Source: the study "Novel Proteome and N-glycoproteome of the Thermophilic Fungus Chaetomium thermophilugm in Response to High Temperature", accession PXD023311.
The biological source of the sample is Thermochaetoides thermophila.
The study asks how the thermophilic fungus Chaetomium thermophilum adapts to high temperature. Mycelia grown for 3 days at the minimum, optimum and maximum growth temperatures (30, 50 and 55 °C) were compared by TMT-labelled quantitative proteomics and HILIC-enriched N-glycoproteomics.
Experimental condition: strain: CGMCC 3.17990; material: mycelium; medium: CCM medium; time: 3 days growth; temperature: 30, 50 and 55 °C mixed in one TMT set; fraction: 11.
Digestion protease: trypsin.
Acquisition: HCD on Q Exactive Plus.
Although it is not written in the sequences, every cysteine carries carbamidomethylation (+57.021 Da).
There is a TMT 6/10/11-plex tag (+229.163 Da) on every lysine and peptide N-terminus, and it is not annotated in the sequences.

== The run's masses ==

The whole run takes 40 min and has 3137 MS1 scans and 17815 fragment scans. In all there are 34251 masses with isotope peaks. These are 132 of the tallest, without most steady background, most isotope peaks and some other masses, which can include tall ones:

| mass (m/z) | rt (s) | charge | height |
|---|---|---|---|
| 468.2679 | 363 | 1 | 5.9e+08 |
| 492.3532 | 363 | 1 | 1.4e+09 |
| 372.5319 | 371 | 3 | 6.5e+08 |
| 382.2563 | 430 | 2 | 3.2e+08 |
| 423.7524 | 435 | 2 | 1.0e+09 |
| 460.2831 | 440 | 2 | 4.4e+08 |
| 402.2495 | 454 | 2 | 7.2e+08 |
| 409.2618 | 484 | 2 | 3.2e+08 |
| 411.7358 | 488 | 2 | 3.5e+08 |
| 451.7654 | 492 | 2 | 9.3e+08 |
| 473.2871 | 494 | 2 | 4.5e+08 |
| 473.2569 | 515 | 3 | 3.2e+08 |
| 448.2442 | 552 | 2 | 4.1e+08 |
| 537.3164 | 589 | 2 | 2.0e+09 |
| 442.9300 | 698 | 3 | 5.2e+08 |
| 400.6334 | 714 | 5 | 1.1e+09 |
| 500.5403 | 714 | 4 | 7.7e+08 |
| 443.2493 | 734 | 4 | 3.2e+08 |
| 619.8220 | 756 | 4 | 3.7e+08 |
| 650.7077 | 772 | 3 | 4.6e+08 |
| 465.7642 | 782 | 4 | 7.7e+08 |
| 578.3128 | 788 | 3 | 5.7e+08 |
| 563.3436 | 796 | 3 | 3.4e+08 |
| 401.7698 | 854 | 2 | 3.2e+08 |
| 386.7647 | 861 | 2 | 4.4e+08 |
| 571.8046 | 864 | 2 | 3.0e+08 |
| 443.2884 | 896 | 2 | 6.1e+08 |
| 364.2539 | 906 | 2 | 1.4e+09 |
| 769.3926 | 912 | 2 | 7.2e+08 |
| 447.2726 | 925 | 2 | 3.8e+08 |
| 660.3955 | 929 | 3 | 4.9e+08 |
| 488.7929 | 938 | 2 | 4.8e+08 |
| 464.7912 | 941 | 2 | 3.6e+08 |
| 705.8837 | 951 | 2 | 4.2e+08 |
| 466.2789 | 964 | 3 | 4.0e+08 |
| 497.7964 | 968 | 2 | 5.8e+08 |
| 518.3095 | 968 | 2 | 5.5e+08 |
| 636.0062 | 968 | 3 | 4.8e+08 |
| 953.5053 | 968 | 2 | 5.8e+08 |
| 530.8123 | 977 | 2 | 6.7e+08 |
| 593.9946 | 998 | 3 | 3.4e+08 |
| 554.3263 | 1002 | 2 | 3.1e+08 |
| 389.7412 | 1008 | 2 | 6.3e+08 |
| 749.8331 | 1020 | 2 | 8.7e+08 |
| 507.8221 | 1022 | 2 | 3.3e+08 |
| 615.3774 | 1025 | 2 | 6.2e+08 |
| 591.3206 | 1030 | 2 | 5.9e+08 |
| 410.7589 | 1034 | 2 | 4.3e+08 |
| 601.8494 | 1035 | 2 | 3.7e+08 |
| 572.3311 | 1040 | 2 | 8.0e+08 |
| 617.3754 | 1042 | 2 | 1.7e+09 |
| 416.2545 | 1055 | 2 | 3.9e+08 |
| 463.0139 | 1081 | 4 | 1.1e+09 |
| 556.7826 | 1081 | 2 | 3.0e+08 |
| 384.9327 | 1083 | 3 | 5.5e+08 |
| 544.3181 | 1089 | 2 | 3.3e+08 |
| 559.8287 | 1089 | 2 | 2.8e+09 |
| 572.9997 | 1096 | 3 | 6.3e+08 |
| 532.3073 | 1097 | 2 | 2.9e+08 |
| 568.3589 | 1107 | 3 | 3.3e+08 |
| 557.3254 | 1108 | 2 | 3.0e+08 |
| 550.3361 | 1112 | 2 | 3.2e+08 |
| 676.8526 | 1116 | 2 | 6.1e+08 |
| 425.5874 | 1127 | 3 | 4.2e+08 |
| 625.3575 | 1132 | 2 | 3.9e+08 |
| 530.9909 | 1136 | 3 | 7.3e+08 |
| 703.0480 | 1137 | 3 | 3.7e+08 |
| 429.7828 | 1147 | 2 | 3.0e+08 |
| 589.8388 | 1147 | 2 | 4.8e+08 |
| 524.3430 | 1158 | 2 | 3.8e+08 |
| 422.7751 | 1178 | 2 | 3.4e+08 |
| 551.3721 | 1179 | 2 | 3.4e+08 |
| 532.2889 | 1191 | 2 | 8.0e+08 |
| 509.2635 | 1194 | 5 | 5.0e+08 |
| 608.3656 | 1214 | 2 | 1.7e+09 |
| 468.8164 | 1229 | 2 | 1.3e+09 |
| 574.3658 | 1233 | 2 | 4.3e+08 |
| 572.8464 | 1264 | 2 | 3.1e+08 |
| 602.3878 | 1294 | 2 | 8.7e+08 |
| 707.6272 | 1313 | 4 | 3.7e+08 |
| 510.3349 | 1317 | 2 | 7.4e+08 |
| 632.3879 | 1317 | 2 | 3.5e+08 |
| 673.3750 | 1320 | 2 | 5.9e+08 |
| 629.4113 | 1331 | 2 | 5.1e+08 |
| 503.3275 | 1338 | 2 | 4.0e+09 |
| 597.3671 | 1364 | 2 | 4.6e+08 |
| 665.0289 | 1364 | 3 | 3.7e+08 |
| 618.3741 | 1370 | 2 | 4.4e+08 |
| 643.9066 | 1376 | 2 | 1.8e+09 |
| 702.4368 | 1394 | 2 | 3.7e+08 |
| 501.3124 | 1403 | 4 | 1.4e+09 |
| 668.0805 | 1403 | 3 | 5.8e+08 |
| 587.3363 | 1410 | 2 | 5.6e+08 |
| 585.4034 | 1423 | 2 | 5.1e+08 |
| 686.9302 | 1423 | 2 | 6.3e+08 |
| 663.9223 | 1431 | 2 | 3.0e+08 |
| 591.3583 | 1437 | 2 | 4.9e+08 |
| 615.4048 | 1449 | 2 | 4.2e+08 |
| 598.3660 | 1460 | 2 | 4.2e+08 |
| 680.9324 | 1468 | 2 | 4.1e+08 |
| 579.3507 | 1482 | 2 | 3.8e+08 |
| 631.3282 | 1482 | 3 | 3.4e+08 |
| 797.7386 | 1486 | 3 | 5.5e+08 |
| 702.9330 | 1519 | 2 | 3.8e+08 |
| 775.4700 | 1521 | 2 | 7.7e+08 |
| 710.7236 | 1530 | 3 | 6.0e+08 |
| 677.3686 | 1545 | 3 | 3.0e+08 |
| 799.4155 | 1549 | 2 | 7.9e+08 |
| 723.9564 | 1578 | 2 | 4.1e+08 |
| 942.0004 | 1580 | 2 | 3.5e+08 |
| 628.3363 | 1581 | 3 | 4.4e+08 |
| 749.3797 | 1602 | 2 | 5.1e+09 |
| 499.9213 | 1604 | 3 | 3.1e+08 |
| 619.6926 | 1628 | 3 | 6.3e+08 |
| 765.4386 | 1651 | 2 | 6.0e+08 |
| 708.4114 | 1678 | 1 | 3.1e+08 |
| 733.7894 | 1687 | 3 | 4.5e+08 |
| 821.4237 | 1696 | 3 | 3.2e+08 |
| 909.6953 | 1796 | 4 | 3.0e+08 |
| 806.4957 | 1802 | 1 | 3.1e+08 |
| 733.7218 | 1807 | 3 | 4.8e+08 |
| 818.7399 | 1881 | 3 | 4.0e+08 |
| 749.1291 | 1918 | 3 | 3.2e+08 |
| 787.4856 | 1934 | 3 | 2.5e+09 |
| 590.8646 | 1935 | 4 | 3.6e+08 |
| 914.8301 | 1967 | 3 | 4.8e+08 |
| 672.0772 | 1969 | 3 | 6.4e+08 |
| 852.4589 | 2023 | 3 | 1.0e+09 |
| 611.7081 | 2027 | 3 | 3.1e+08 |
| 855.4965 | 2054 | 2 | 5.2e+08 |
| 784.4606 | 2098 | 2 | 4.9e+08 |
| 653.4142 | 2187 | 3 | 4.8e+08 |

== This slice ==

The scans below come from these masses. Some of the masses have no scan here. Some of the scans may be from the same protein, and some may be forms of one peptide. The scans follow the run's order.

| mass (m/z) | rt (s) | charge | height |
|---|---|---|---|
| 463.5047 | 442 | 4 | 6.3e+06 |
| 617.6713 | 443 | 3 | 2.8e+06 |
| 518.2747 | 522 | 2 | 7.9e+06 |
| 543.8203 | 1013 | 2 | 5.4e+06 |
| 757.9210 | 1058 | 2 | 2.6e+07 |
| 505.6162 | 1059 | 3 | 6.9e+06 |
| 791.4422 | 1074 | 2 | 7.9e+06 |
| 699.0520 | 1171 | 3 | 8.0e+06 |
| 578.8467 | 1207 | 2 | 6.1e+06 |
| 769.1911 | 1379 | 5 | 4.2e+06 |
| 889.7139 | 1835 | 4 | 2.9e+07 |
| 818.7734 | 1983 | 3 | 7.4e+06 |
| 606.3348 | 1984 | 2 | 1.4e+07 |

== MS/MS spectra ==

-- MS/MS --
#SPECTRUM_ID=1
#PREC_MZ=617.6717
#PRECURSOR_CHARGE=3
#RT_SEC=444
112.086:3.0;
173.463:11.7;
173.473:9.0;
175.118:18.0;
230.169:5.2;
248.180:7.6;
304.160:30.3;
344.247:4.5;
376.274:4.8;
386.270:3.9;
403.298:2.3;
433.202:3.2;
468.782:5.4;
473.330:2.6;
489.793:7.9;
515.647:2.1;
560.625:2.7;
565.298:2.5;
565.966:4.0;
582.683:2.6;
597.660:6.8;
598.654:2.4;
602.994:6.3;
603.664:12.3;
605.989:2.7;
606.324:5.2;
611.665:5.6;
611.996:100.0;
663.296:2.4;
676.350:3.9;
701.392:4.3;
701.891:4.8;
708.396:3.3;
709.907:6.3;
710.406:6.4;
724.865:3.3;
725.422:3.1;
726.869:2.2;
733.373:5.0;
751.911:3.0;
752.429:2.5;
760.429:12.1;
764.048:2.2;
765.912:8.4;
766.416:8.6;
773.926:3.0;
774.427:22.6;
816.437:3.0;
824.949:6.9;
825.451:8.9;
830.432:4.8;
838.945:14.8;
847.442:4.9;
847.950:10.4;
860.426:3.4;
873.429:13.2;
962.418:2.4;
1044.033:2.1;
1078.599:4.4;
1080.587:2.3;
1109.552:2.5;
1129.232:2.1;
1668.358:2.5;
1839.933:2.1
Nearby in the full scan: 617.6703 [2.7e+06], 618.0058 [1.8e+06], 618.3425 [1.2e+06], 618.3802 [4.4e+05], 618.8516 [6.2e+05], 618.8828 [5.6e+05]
Interpretation: RNPQPRPLTEEER (firm, 99%)
Protein: Cyclin-dependent kinases regulatory subunit (CTHT_0058520, G0SCV6, Chaetomium thermophilum)
Matched peaks:
m/z 611.996: parent-NH3+++
m/z 304.160: y2
m/z 774.427: b11++
m/z 175.118: y1
m/z 838.945: b12++
m/z 873.429: y7
m/z 766.416: b11-NH3++ iso1
m/z 765.912: b11-NH3++
m/z 489.793: b6++
m/z 710.406: b10++ iso1
m/z 709.907: b10++
m/z 611.665: parent-H2O+++
m/z 230.169: cleaved tag
m/z 733.373: y12++
m/z 701.891: b10-NH3++ iso1
m/z 830.432: b12-NH3++
m/z 701.392: b10-NH3++
m/z 676.350: y11++
m/z 386.270: b1
m/z 708.396: b4-NH3
m/z 724.865: y12-NH3++
m/z 433.202: y3
m/z 725.422: b4
m/z 112.086: immonium R-NH3
m/z 1109.552: y9-NH3
m/z 663.296: y5

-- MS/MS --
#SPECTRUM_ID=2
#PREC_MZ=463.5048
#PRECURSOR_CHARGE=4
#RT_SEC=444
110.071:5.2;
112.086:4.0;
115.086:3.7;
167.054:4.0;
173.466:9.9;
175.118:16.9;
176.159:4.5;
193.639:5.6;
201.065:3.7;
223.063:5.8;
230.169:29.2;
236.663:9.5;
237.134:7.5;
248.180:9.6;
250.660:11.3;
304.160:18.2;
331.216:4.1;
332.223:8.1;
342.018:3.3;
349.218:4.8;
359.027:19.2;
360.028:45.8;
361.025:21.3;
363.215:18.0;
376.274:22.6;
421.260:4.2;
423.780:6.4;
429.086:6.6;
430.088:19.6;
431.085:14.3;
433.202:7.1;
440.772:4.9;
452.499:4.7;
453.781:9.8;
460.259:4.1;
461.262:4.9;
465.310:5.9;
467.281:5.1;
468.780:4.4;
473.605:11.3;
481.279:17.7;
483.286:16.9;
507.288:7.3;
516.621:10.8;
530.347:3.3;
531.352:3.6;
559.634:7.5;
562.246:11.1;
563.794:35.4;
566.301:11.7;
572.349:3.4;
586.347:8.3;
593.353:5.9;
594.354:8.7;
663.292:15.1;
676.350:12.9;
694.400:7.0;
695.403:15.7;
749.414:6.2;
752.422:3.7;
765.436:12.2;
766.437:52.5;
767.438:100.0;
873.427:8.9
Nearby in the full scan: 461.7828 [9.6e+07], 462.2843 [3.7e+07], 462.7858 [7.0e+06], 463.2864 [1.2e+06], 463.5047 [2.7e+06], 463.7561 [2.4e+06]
The same neutral mass as scan 1, in a different charge state and at about the same time. Shared peaks include that scan's y1, y2, y3, y5, y7 and y11++.
Interpretation: RNPQPRPLTEEER (firm, 99%)
Protein: Cyclin-dependent kinases regulatory subunit (CTHT_0058520, G0SCV6, Chaetomium thermophilum)
Matched peaks:
m/z 563.794: y9++
m/z 230.169: cleaved tag
m/z 304.160: y2
m/z 363.215: b4++
m/z 481.279: b6-NH3++
m/z 175.118: y1
m/z 483.286: b2-NH3
m/z 663.292: y5
m/z 676.350: y11++
m/z 473.605: b10+++
m/z 250.660: b2++
m/z 562.246: y4
m/z 516.621: b11+++
m/z 873.427: y7
m/z 586.347: b8-NH3++
m/z 559.634: b12+++
m/z 433.202: y3
m/z 193.639: b1++
m/z 112.086: immonium R-NH3

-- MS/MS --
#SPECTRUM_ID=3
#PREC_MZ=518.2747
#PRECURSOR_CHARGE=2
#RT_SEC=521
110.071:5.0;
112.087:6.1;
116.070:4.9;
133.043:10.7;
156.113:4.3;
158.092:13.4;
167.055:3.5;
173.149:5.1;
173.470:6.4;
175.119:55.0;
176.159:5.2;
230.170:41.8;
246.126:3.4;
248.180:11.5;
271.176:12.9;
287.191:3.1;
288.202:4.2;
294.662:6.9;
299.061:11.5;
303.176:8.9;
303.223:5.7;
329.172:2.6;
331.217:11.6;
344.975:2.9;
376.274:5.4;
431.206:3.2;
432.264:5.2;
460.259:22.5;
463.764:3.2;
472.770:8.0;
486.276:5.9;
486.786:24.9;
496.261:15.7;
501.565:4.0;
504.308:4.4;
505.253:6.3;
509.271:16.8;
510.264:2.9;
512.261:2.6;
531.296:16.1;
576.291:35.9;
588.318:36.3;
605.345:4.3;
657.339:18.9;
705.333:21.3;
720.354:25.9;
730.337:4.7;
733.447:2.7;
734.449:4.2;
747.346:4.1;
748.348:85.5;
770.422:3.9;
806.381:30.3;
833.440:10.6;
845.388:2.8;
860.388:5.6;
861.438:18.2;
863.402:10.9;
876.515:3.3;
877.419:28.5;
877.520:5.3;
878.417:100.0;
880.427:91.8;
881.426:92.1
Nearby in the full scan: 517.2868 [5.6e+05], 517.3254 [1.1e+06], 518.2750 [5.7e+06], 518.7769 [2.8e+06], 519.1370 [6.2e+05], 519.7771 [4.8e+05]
Interpretation: TEAGCIR (firm, 99%)
Protein: DNA mismatch repair protein msh2-like protein (CTHT_0016610, G0S2B1, Chaetomium thermophilum)
Matched peaks:
m/z 748.348: b5
m/z 175.119: y1
m/z 230.170: cleaved tag
m/z 588.318: b4
m/z 576.291: y5
m/z 720.354: a5
m/z 460.259: b2
m/z 705.333: y6
m/z 861.438: b6
m/z 509.271: parent-H2O++
m/z 531.296: b3
m/z 158.092: y1-NH3
m/z 271.176: y2-NH3
m/z 331.217: b1
m/z 133.043: immonium C(cam)
m/z 833.440: a6
m/z 505.253: y4
m/z 112.087: immonium R-NH3
m/z 303.223: a1
m/z 432.264: a2
m/z 730.337: b5-H2O
m/z 288.202: y2
m/z 431.206: y3-NH3

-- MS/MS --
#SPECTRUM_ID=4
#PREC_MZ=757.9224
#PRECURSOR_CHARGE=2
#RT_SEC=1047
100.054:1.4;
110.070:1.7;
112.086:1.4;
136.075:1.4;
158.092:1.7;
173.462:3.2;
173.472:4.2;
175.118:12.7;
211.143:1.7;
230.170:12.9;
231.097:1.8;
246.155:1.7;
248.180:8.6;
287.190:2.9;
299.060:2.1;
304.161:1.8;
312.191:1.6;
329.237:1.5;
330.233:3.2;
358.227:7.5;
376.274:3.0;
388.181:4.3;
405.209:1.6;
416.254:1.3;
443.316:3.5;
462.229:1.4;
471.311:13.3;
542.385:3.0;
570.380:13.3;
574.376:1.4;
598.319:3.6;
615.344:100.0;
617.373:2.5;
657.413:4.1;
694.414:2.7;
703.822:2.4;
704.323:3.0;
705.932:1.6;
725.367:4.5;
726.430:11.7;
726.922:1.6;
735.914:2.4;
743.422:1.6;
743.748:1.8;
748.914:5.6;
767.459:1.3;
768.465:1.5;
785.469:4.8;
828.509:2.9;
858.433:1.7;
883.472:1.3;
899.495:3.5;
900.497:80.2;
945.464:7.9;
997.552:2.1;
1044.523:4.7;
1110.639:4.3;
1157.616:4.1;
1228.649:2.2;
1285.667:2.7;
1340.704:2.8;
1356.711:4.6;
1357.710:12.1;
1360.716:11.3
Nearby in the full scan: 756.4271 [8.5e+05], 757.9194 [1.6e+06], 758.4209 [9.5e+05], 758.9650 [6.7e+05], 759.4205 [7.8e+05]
Interpretation: GALVSQDPITER (firm, 99%)
Protein: Putative ubiquitin binding protein (CTHT_0004050, G0RZS8, Chaetomium thermophilum)
Matched peaks:
m/z 615.344: y5
m/z 900.497: b7
m/z 570.380: b4
m/z 471.311: b3
m/z 230.170: cleaved tag
m/z 175.118: y1
m/z 945.464: y8
m/z 358.227: b2
m/z 748.914: parent-H2O++
m/z 785.469: b6
m/z 1044.523: y9
m/z 388.181: y3-NH3
m/z 1110.639: b9
m/z 1157.616: y10
m/z 657.413: b5
m/z 598.319: y5-NH3
m/z 443.316: a3
m/z 330.233: a2
m/z 542.385: a4
m/z 287.190: b1
m/z 1228.649: y11
m/z 997.552: b8
m/z 304.161: y2
m/z 231.097: int. TE
m/z 858.433: y7
m/z 211.143: int. PI
m/z 158.092: y1-NH3
m/z 312.191: int. PIT
m/z 405.209: y3
m/z 112.086: immonium R-NH3
m/z 767.459: b6-H2O
m/z 883.472: b7-NH3

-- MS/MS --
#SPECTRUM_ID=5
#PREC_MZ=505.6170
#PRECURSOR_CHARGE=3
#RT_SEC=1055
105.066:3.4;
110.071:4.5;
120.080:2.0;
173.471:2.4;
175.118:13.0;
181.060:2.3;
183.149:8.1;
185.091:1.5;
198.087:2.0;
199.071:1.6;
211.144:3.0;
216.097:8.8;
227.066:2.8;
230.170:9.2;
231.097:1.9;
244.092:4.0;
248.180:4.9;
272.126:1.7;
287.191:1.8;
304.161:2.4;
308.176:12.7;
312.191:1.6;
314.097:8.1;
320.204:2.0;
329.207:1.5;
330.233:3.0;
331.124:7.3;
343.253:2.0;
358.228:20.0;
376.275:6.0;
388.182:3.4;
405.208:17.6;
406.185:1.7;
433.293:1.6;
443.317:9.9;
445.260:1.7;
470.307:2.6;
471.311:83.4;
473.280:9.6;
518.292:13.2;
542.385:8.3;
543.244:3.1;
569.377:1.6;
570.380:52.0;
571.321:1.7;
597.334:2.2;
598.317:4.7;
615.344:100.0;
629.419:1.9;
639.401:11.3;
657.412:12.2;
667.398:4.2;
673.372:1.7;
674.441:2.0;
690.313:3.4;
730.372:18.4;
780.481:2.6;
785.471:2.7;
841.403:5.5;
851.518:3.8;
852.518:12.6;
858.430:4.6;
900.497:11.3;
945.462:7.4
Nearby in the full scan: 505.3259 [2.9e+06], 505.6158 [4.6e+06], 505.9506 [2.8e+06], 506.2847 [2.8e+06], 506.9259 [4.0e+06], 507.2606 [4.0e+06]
Same neutral mass as scan 4, in a different charge state and at about the same time. Shared peaks include that scan's b6, b7, y1, y2, y3, y5, y7 and y8.
Interpretation: GALVSQDPITER (firm, 99%)
Protein: Putative ubiquitin binding protein (CTHT_0004050, G0RZS8, Chaetomium thermophilum)
Matched peaks:
m/z 615.344: y5
m/z 471.311: b3
m/z 570.380: b4
m/z 358.228: b2
m/z 730.372: y6
m/z 405.208: y3
m/z 518.292: y4
m/z 175.118: y1
m/z 308.176: y5++
m/z 657.412: b5
m/z 900.497: b7
m/z 639.401: b5-H2O
m/z 443.317: a3
m/z 230.170: cleaved tag
m/z 216.097: int. SQ
m/z 542.385: a4
m/z 183.149: int. PI-CO
m/z 945.462: y8
m/z 331.124: int. SQD
m/z 841.403: y7-NH3
m/z 598.317: y5-NH3
m/z 858.430: y7
m/z 244.092: int. QD
m/z 388.182: y3-NH3
m/z 211.144: int. PI
m/z 330.233: a2
m/z 785.471: b6
m/z 304.161: y2
m/z 597.334: y5-H2O
m/z 198.087: int. SQ-H2O
m/z 629.419: a5
m/z 231.097: int. TE
m/z 287.191: b1
m/z 312.191: int. PIT

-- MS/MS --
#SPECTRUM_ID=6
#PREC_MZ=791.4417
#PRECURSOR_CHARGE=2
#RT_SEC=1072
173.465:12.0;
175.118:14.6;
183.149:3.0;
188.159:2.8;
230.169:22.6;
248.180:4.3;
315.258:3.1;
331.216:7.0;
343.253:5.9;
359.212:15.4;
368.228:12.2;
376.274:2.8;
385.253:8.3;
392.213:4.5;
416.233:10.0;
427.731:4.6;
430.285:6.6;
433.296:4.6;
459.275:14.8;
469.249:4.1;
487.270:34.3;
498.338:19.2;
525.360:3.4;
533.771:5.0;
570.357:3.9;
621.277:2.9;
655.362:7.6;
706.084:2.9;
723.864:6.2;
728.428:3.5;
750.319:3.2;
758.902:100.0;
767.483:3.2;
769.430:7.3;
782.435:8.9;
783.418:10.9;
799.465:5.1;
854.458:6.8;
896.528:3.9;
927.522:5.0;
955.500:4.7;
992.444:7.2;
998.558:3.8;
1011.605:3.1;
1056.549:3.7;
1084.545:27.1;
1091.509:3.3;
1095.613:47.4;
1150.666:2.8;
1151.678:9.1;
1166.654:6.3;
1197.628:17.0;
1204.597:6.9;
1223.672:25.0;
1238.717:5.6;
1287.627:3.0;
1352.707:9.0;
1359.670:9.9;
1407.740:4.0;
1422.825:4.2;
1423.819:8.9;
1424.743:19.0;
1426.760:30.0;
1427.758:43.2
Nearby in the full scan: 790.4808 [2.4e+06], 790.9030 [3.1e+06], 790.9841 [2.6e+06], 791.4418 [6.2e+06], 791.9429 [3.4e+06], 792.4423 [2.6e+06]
Interpretation: EGAPAQATELPIR (firm, 99%)
Protein: methionine--tRNA ligase (CTHT_0026690, G0S6M0, Chaetomium thermophilum)
Matched peaks:
m/z 1095.613: y10
m/z 487.270: b3
m/z 1084.545: b9
m/z 1223.672: y12
m/z 230.169: cleaved tag
m/z 498.338: y4
m/z 1197.628: b10
m/z 359.212: b1
m/z 459.275: a3
m/z 175.118: y1
m/z 368.228: y3-NH3
m/z 783.418: b6
m/z 416.233: b2
m/z 782.435: parent-H2O++
m/z 385.253: y3
m/z 655.362: b5
m/z 331.216: a1
m/z 854.458: b7
m/z 1166.654: y11
m/z 799.465: y7
m/z 927.522: y8
m/z 955.500: b8
m/z 998.558: y9
m/z 1056.549: a9
m/z 728.428: y6

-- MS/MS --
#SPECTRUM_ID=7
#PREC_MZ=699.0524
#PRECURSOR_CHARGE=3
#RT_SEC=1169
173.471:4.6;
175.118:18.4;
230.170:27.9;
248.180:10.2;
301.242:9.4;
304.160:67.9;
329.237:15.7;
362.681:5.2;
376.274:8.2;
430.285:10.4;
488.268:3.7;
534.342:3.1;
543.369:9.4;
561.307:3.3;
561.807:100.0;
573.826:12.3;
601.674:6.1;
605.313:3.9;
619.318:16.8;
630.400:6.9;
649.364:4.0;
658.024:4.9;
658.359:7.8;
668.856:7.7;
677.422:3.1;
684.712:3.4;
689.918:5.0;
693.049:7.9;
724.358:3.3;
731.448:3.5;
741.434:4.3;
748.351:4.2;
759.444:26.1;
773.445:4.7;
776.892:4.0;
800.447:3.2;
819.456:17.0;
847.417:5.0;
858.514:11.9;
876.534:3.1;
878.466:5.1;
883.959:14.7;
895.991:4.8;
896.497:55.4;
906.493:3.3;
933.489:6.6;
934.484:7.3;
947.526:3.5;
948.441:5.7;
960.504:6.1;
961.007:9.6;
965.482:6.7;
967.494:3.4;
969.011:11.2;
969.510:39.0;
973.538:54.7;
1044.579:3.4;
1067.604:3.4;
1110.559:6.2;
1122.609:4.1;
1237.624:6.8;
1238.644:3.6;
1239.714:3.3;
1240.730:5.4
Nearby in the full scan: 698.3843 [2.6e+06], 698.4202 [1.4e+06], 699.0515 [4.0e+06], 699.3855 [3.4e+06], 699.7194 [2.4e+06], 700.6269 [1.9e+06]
Interpretation: VTISEVN[Deamidated]AQFKDER (firm, 99%)
Protein: Arsenite translocating ATPase-like protein (CTHT_0061710, G0SFE0, Chaetomium thermophilum)
Matched peaks:
m/z 561.807: y7++
m/z 304.160: y2
m/z 896.497: b12++
m/z 973.538: b7
m/z 230.170: cleaved tag
m/z 759.444: b5
m/z 175.118: y1
m/z 619.318: y8++
m/z 329.237: b1
m/z 883.959: y13++
m/z 858.514: b6
m/z 430.285: b2
m/z 543.369: b3
m/z 301.242: a1
m/z 693.049: parent-H2O+++
m/z 668.856: y9++
m/z 630.400: b4
m/z 1237.624: y8
m/z 741.434: b5-H2O
m/z 1122.609: y7
m/z 776.892: y11++
m/z 731.448: a5
m/z 1044.579: b8
m/z 906.493: y5-NH3

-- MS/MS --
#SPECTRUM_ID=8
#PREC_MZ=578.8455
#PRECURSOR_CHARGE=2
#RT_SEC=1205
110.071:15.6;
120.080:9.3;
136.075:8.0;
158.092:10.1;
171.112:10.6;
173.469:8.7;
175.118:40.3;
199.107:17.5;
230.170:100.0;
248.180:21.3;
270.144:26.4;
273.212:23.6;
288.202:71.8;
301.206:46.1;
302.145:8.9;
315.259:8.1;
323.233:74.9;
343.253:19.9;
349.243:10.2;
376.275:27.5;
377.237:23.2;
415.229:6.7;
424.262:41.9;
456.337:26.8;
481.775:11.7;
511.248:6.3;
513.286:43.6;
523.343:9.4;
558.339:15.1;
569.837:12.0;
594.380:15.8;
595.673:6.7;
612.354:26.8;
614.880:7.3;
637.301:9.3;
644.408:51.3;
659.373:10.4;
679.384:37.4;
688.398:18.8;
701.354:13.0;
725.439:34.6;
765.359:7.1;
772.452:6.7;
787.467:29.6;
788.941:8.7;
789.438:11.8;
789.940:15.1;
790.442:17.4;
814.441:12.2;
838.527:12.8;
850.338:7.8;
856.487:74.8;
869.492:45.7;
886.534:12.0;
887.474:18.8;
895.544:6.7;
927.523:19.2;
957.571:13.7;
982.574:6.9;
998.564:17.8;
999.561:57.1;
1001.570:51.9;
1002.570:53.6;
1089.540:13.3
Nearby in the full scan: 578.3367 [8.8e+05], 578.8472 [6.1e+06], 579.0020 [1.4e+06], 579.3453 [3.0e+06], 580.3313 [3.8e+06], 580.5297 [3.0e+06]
Interpretation: APDVLLGSR (firm, 99%)
Protein: Negative regulator of the PHO system (CTHT_0026030, G0S6A2, Chaetomium thermophilum)
Matched peaks:
m/z 230.170: cleaved tag
m/z 856.487: y8
m/z 644.408: y6
m/z 301.206: b1
m/z 513.286: b3
m/z 175.118: y1
m/z 725.439: b5
m/z 612.354: b4
m/z 273.212: a1
m/z 838.527: b6
m/z 569.837: parent-H2O++
m/z 158.092: y1-NH3
m/z 302.145: y3-NH3
m/z 982.574: b8
m/z 895.544: b7
m/z 415.229: y4-NH3

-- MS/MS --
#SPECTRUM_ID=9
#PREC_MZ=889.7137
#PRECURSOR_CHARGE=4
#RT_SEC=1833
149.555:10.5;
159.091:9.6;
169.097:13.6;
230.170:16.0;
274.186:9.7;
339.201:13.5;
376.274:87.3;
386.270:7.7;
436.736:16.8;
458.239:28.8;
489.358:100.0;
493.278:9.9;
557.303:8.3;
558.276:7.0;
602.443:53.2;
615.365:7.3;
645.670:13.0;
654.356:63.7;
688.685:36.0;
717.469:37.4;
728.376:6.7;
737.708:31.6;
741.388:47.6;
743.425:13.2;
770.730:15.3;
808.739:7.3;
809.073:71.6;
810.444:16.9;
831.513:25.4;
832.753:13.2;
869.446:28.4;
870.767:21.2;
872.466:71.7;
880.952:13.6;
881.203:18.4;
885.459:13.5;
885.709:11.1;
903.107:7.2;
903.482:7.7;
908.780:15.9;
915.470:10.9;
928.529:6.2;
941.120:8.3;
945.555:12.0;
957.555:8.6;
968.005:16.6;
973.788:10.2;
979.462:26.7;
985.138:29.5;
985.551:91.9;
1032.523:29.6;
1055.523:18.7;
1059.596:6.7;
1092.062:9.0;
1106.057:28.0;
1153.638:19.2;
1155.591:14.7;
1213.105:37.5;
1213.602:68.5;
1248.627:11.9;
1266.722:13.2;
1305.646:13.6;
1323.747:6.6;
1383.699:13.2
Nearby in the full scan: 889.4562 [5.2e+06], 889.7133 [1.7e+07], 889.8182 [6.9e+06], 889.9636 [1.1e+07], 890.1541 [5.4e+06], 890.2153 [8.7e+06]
Interpretation: RPETSDAEFKWEEFVDANNNDLLK via the M+1 peak (firm, 99%)
Protein: methionine--tRNA ligase (CTHT_0026690, G0S6M0, Chaetomium thermophilum)
Matched peaks:
m/z 489.358: y2
m/z 376.274: y1
m/z 809.073: b16+++
m/z 1213.602: b16++ iso1
m/z 602.443: y3
m/z 1213.105: b16++
m/z 717.469: y4
m/z 688.685: b13+++
m/z 737.708: b14+++
m/z 1032.523: b13++
m/z 985.138: b21+++
m/z 458.239: b6++
m/z 1106.057: b14++
m/z 831.513: y5
m/z 870.767: b18+++
m/z 810.444: b10++
m/z 968.005: b12++
m/z 230.170: cleaved tag
m/z 908.780: b19+++
m/z 770.730: b15+++
m/z 1155.591: b15++
m/z 1305.646: b18++
m/z 832.753: b17+++
m/z 645.670: b12+++
m/z 945.555: y6
m/z 1248.627: b17++
m/z 915.470: b6
m/z 159.091: immonium W
m/z 557.303: y8-NH3++
m/z 903.482: b11++
m/z 386.270: b1
m/z 558.276: b8++
m/z 1059.596: y7
m/z 928.529: y6-NH3

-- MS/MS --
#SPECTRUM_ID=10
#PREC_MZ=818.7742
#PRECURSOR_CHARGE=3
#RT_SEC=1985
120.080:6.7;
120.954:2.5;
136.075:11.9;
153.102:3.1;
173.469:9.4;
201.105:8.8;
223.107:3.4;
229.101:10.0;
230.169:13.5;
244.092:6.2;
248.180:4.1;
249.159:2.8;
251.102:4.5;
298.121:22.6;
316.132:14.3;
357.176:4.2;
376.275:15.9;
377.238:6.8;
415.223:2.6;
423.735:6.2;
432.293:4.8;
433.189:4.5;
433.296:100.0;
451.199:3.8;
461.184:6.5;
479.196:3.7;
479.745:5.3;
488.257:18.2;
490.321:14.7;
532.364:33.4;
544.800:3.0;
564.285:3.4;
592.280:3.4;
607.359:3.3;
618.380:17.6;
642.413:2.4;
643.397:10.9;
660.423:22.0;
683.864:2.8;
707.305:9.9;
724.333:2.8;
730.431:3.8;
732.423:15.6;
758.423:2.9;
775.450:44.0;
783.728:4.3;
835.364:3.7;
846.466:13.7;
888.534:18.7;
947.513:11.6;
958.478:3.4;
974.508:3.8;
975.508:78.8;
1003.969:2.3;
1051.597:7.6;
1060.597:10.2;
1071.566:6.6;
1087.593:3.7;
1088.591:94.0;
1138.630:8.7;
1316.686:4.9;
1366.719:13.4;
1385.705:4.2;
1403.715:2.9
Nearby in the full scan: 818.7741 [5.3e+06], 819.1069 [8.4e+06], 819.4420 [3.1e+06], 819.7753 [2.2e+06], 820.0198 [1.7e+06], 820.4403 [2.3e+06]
Interpretation: FLQNNELPMSYLDQVGK (firm, 99%)
Protein: Putative ubiquitin binding protein (CTHT_0004050, G0RZS8, Chaetomium thermophilum)
Matched peaks:
m/z 433.296: y2
m/z 1088.591: b7
m/z 975.508: b6
m/z 775.450: y5
m/z 532.364: y3
m/z 298.121: int. PMS-H2O
m/z 660.423: y4
m/z 888.534: y6
m/z 618.380: b3
m/z 376.275: y1
m/z 732.423: b4
m/z 490.321: b2
m/z 316.132: int. PMS
m/z 846.466: b5
m/z 230.169: cleaved tag
m/z 1366.719: y10
m/z 136.075: immonium Y
m/z 947.513: a6
m/z 643.397: y4-NH3
m/z 1060.597: a7
m/z 229.101: int. PM
m/z 707.305: int. PMSYLD
m/z 201.105: int. PM-CO
m/z 1138.630: y8
m/z 1051.597: y7
m/z 377.238: b1
m/z 120.080: immonium F
m/z 1071.566: b7-NH3
m/z 244.092: int. NE
m/z 1316.686: b9
m/z 251.102: int. SY
m/z 357.176: int. NEL
m/z 1385.705: b10-H2O
m/z 479.196: int. PMSY
m/z 958.478: b6-NH3
m/z 223.107: int. SY-CO
m/z 592.280: int. PMSYL
m/z 1403.715: b10
m/z 758.423: y5-NH3
m/z 683.864: y10++
m/z 642.413: y4-H2O

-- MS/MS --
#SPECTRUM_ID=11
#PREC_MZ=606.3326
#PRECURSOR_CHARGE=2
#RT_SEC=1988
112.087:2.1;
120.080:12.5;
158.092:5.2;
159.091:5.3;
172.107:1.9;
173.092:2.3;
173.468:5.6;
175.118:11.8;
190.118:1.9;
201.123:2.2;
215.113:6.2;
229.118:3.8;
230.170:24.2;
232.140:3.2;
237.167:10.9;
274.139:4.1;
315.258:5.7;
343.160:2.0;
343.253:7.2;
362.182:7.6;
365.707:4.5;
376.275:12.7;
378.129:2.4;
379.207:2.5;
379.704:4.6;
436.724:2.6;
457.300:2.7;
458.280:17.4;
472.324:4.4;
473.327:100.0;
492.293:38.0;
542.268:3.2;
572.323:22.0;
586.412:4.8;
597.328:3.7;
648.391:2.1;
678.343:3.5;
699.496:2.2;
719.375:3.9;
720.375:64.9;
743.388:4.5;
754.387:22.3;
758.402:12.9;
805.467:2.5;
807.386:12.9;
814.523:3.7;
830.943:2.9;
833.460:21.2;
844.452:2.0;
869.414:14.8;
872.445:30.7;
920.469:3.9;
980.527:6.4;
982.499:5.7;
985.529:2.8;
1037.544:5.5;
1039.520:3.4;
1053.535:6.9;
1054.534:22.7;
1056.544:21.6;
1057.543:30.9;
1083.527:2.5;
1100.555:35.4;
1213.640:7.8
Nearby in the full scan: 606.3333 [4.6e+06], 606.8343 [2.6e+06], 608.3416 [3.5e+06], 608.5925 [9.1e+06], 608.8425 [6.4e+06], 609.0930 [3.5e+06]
Interpretation: IDFDIFGR (firm, 99%)
Protein: methionine--tRNA ligase (CTHT_0026690, G0S6M0, Chaetomium thermophilum)
Matched peaks:
m/z 720.375: b4
m/z 492.293: y4
m/z 230.170: cleaved tag
m/z 754.387: y6
m/z 833.460: b5
m/z 458.280: b2
m/z 869.414: y7
m/z 120.080: immonium F
m/z 175.118: y1
m/z 362.182: y3-NH3
m/z 343.253: b1
m/z 980.527: b6
m/z 215.113: y2-NH3
m/z 315.258: a1
m/z 1037.544: b7
m/z 158.092: y1-NH3
m/z 597.328: parent-H2O++
m/z 232.140: y2
m/z 379.207: y3
m/z 805.467: a5
m/z 378.129: int. DFD
m/z 112.087: immonium R-NH3

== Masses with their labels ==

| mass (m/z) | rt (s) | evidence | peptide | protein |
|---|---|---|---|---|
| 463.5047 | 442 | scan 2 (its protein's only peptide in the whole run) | RNPQPRPLTEEER | Cyclin-dependent kinases regulatory subunit (G0SCV6) (rests on one peptide) |
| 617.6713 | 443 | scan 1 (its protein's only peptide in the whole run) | RNPQPRPLTEEER | Cyclin-dependent kinases regulatory subunit (G0SCV6) (rests on one peptide) |
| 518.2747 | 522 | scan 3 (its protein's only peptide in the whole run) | TEAGCIR | DNA mismatch repair protein msh2-like protein (G0S2B1) (rests on one peptide) |
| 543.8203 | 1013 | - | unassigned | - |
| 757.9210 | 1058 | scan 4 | GALVSQDPITER | Putative ubiquitin binding protein (G0RZS8) |
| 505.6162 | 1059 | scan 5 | GALVSQDPITER | Putative ubiquitin binding protein (G0RZS8) |
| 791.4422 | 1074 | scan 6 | EGAPAQATELPIR | methionine--tRNA ligase (G0S6M0) |
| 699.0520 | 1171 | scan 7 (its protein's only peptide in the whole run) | VTISEVN[Deamidated]AQFKDER | Arsenite translocating ATPase-like protein (G0SFE0) (rests on one peptide) |
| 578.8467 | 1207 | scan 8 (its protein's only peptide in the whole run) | APDVLLGSR | Negative regulator of the PHO system (G0S6A2) (rests on one peptide) |
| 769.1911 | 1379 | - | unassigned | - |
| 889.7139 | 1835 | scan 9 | RPETSDAEFKWEEFVDANNNDLLK via the M+1 peak | methionine--tRNA ligase (G0S6M0) |
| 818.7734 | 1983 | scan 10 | FLQNNELPMSYLDQVGK | Putative ubiquitin binding protein (G0RZS8) |
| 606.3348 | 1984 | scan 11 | IDFDIFGR | methionine--tRNA ligase (G0S6M0) |

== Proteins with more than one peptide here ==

- Scans 4, 5 and 10: 2 peptides of Putative ubiquitin binding protein (CTHT_0004050, G0RZS8, Chaetomium thermophilum). These scans cover residues 448-464 and 618-629 of its 803 residues.
- Scans 6, 9 and 11: 3 peptides of methionine--tRNA ligase (CTHT_0026690, G0S6M0, Chaetomium thermophilum). These scans cover residues 100-107, 401-424 and 655-667 of its 676 residues.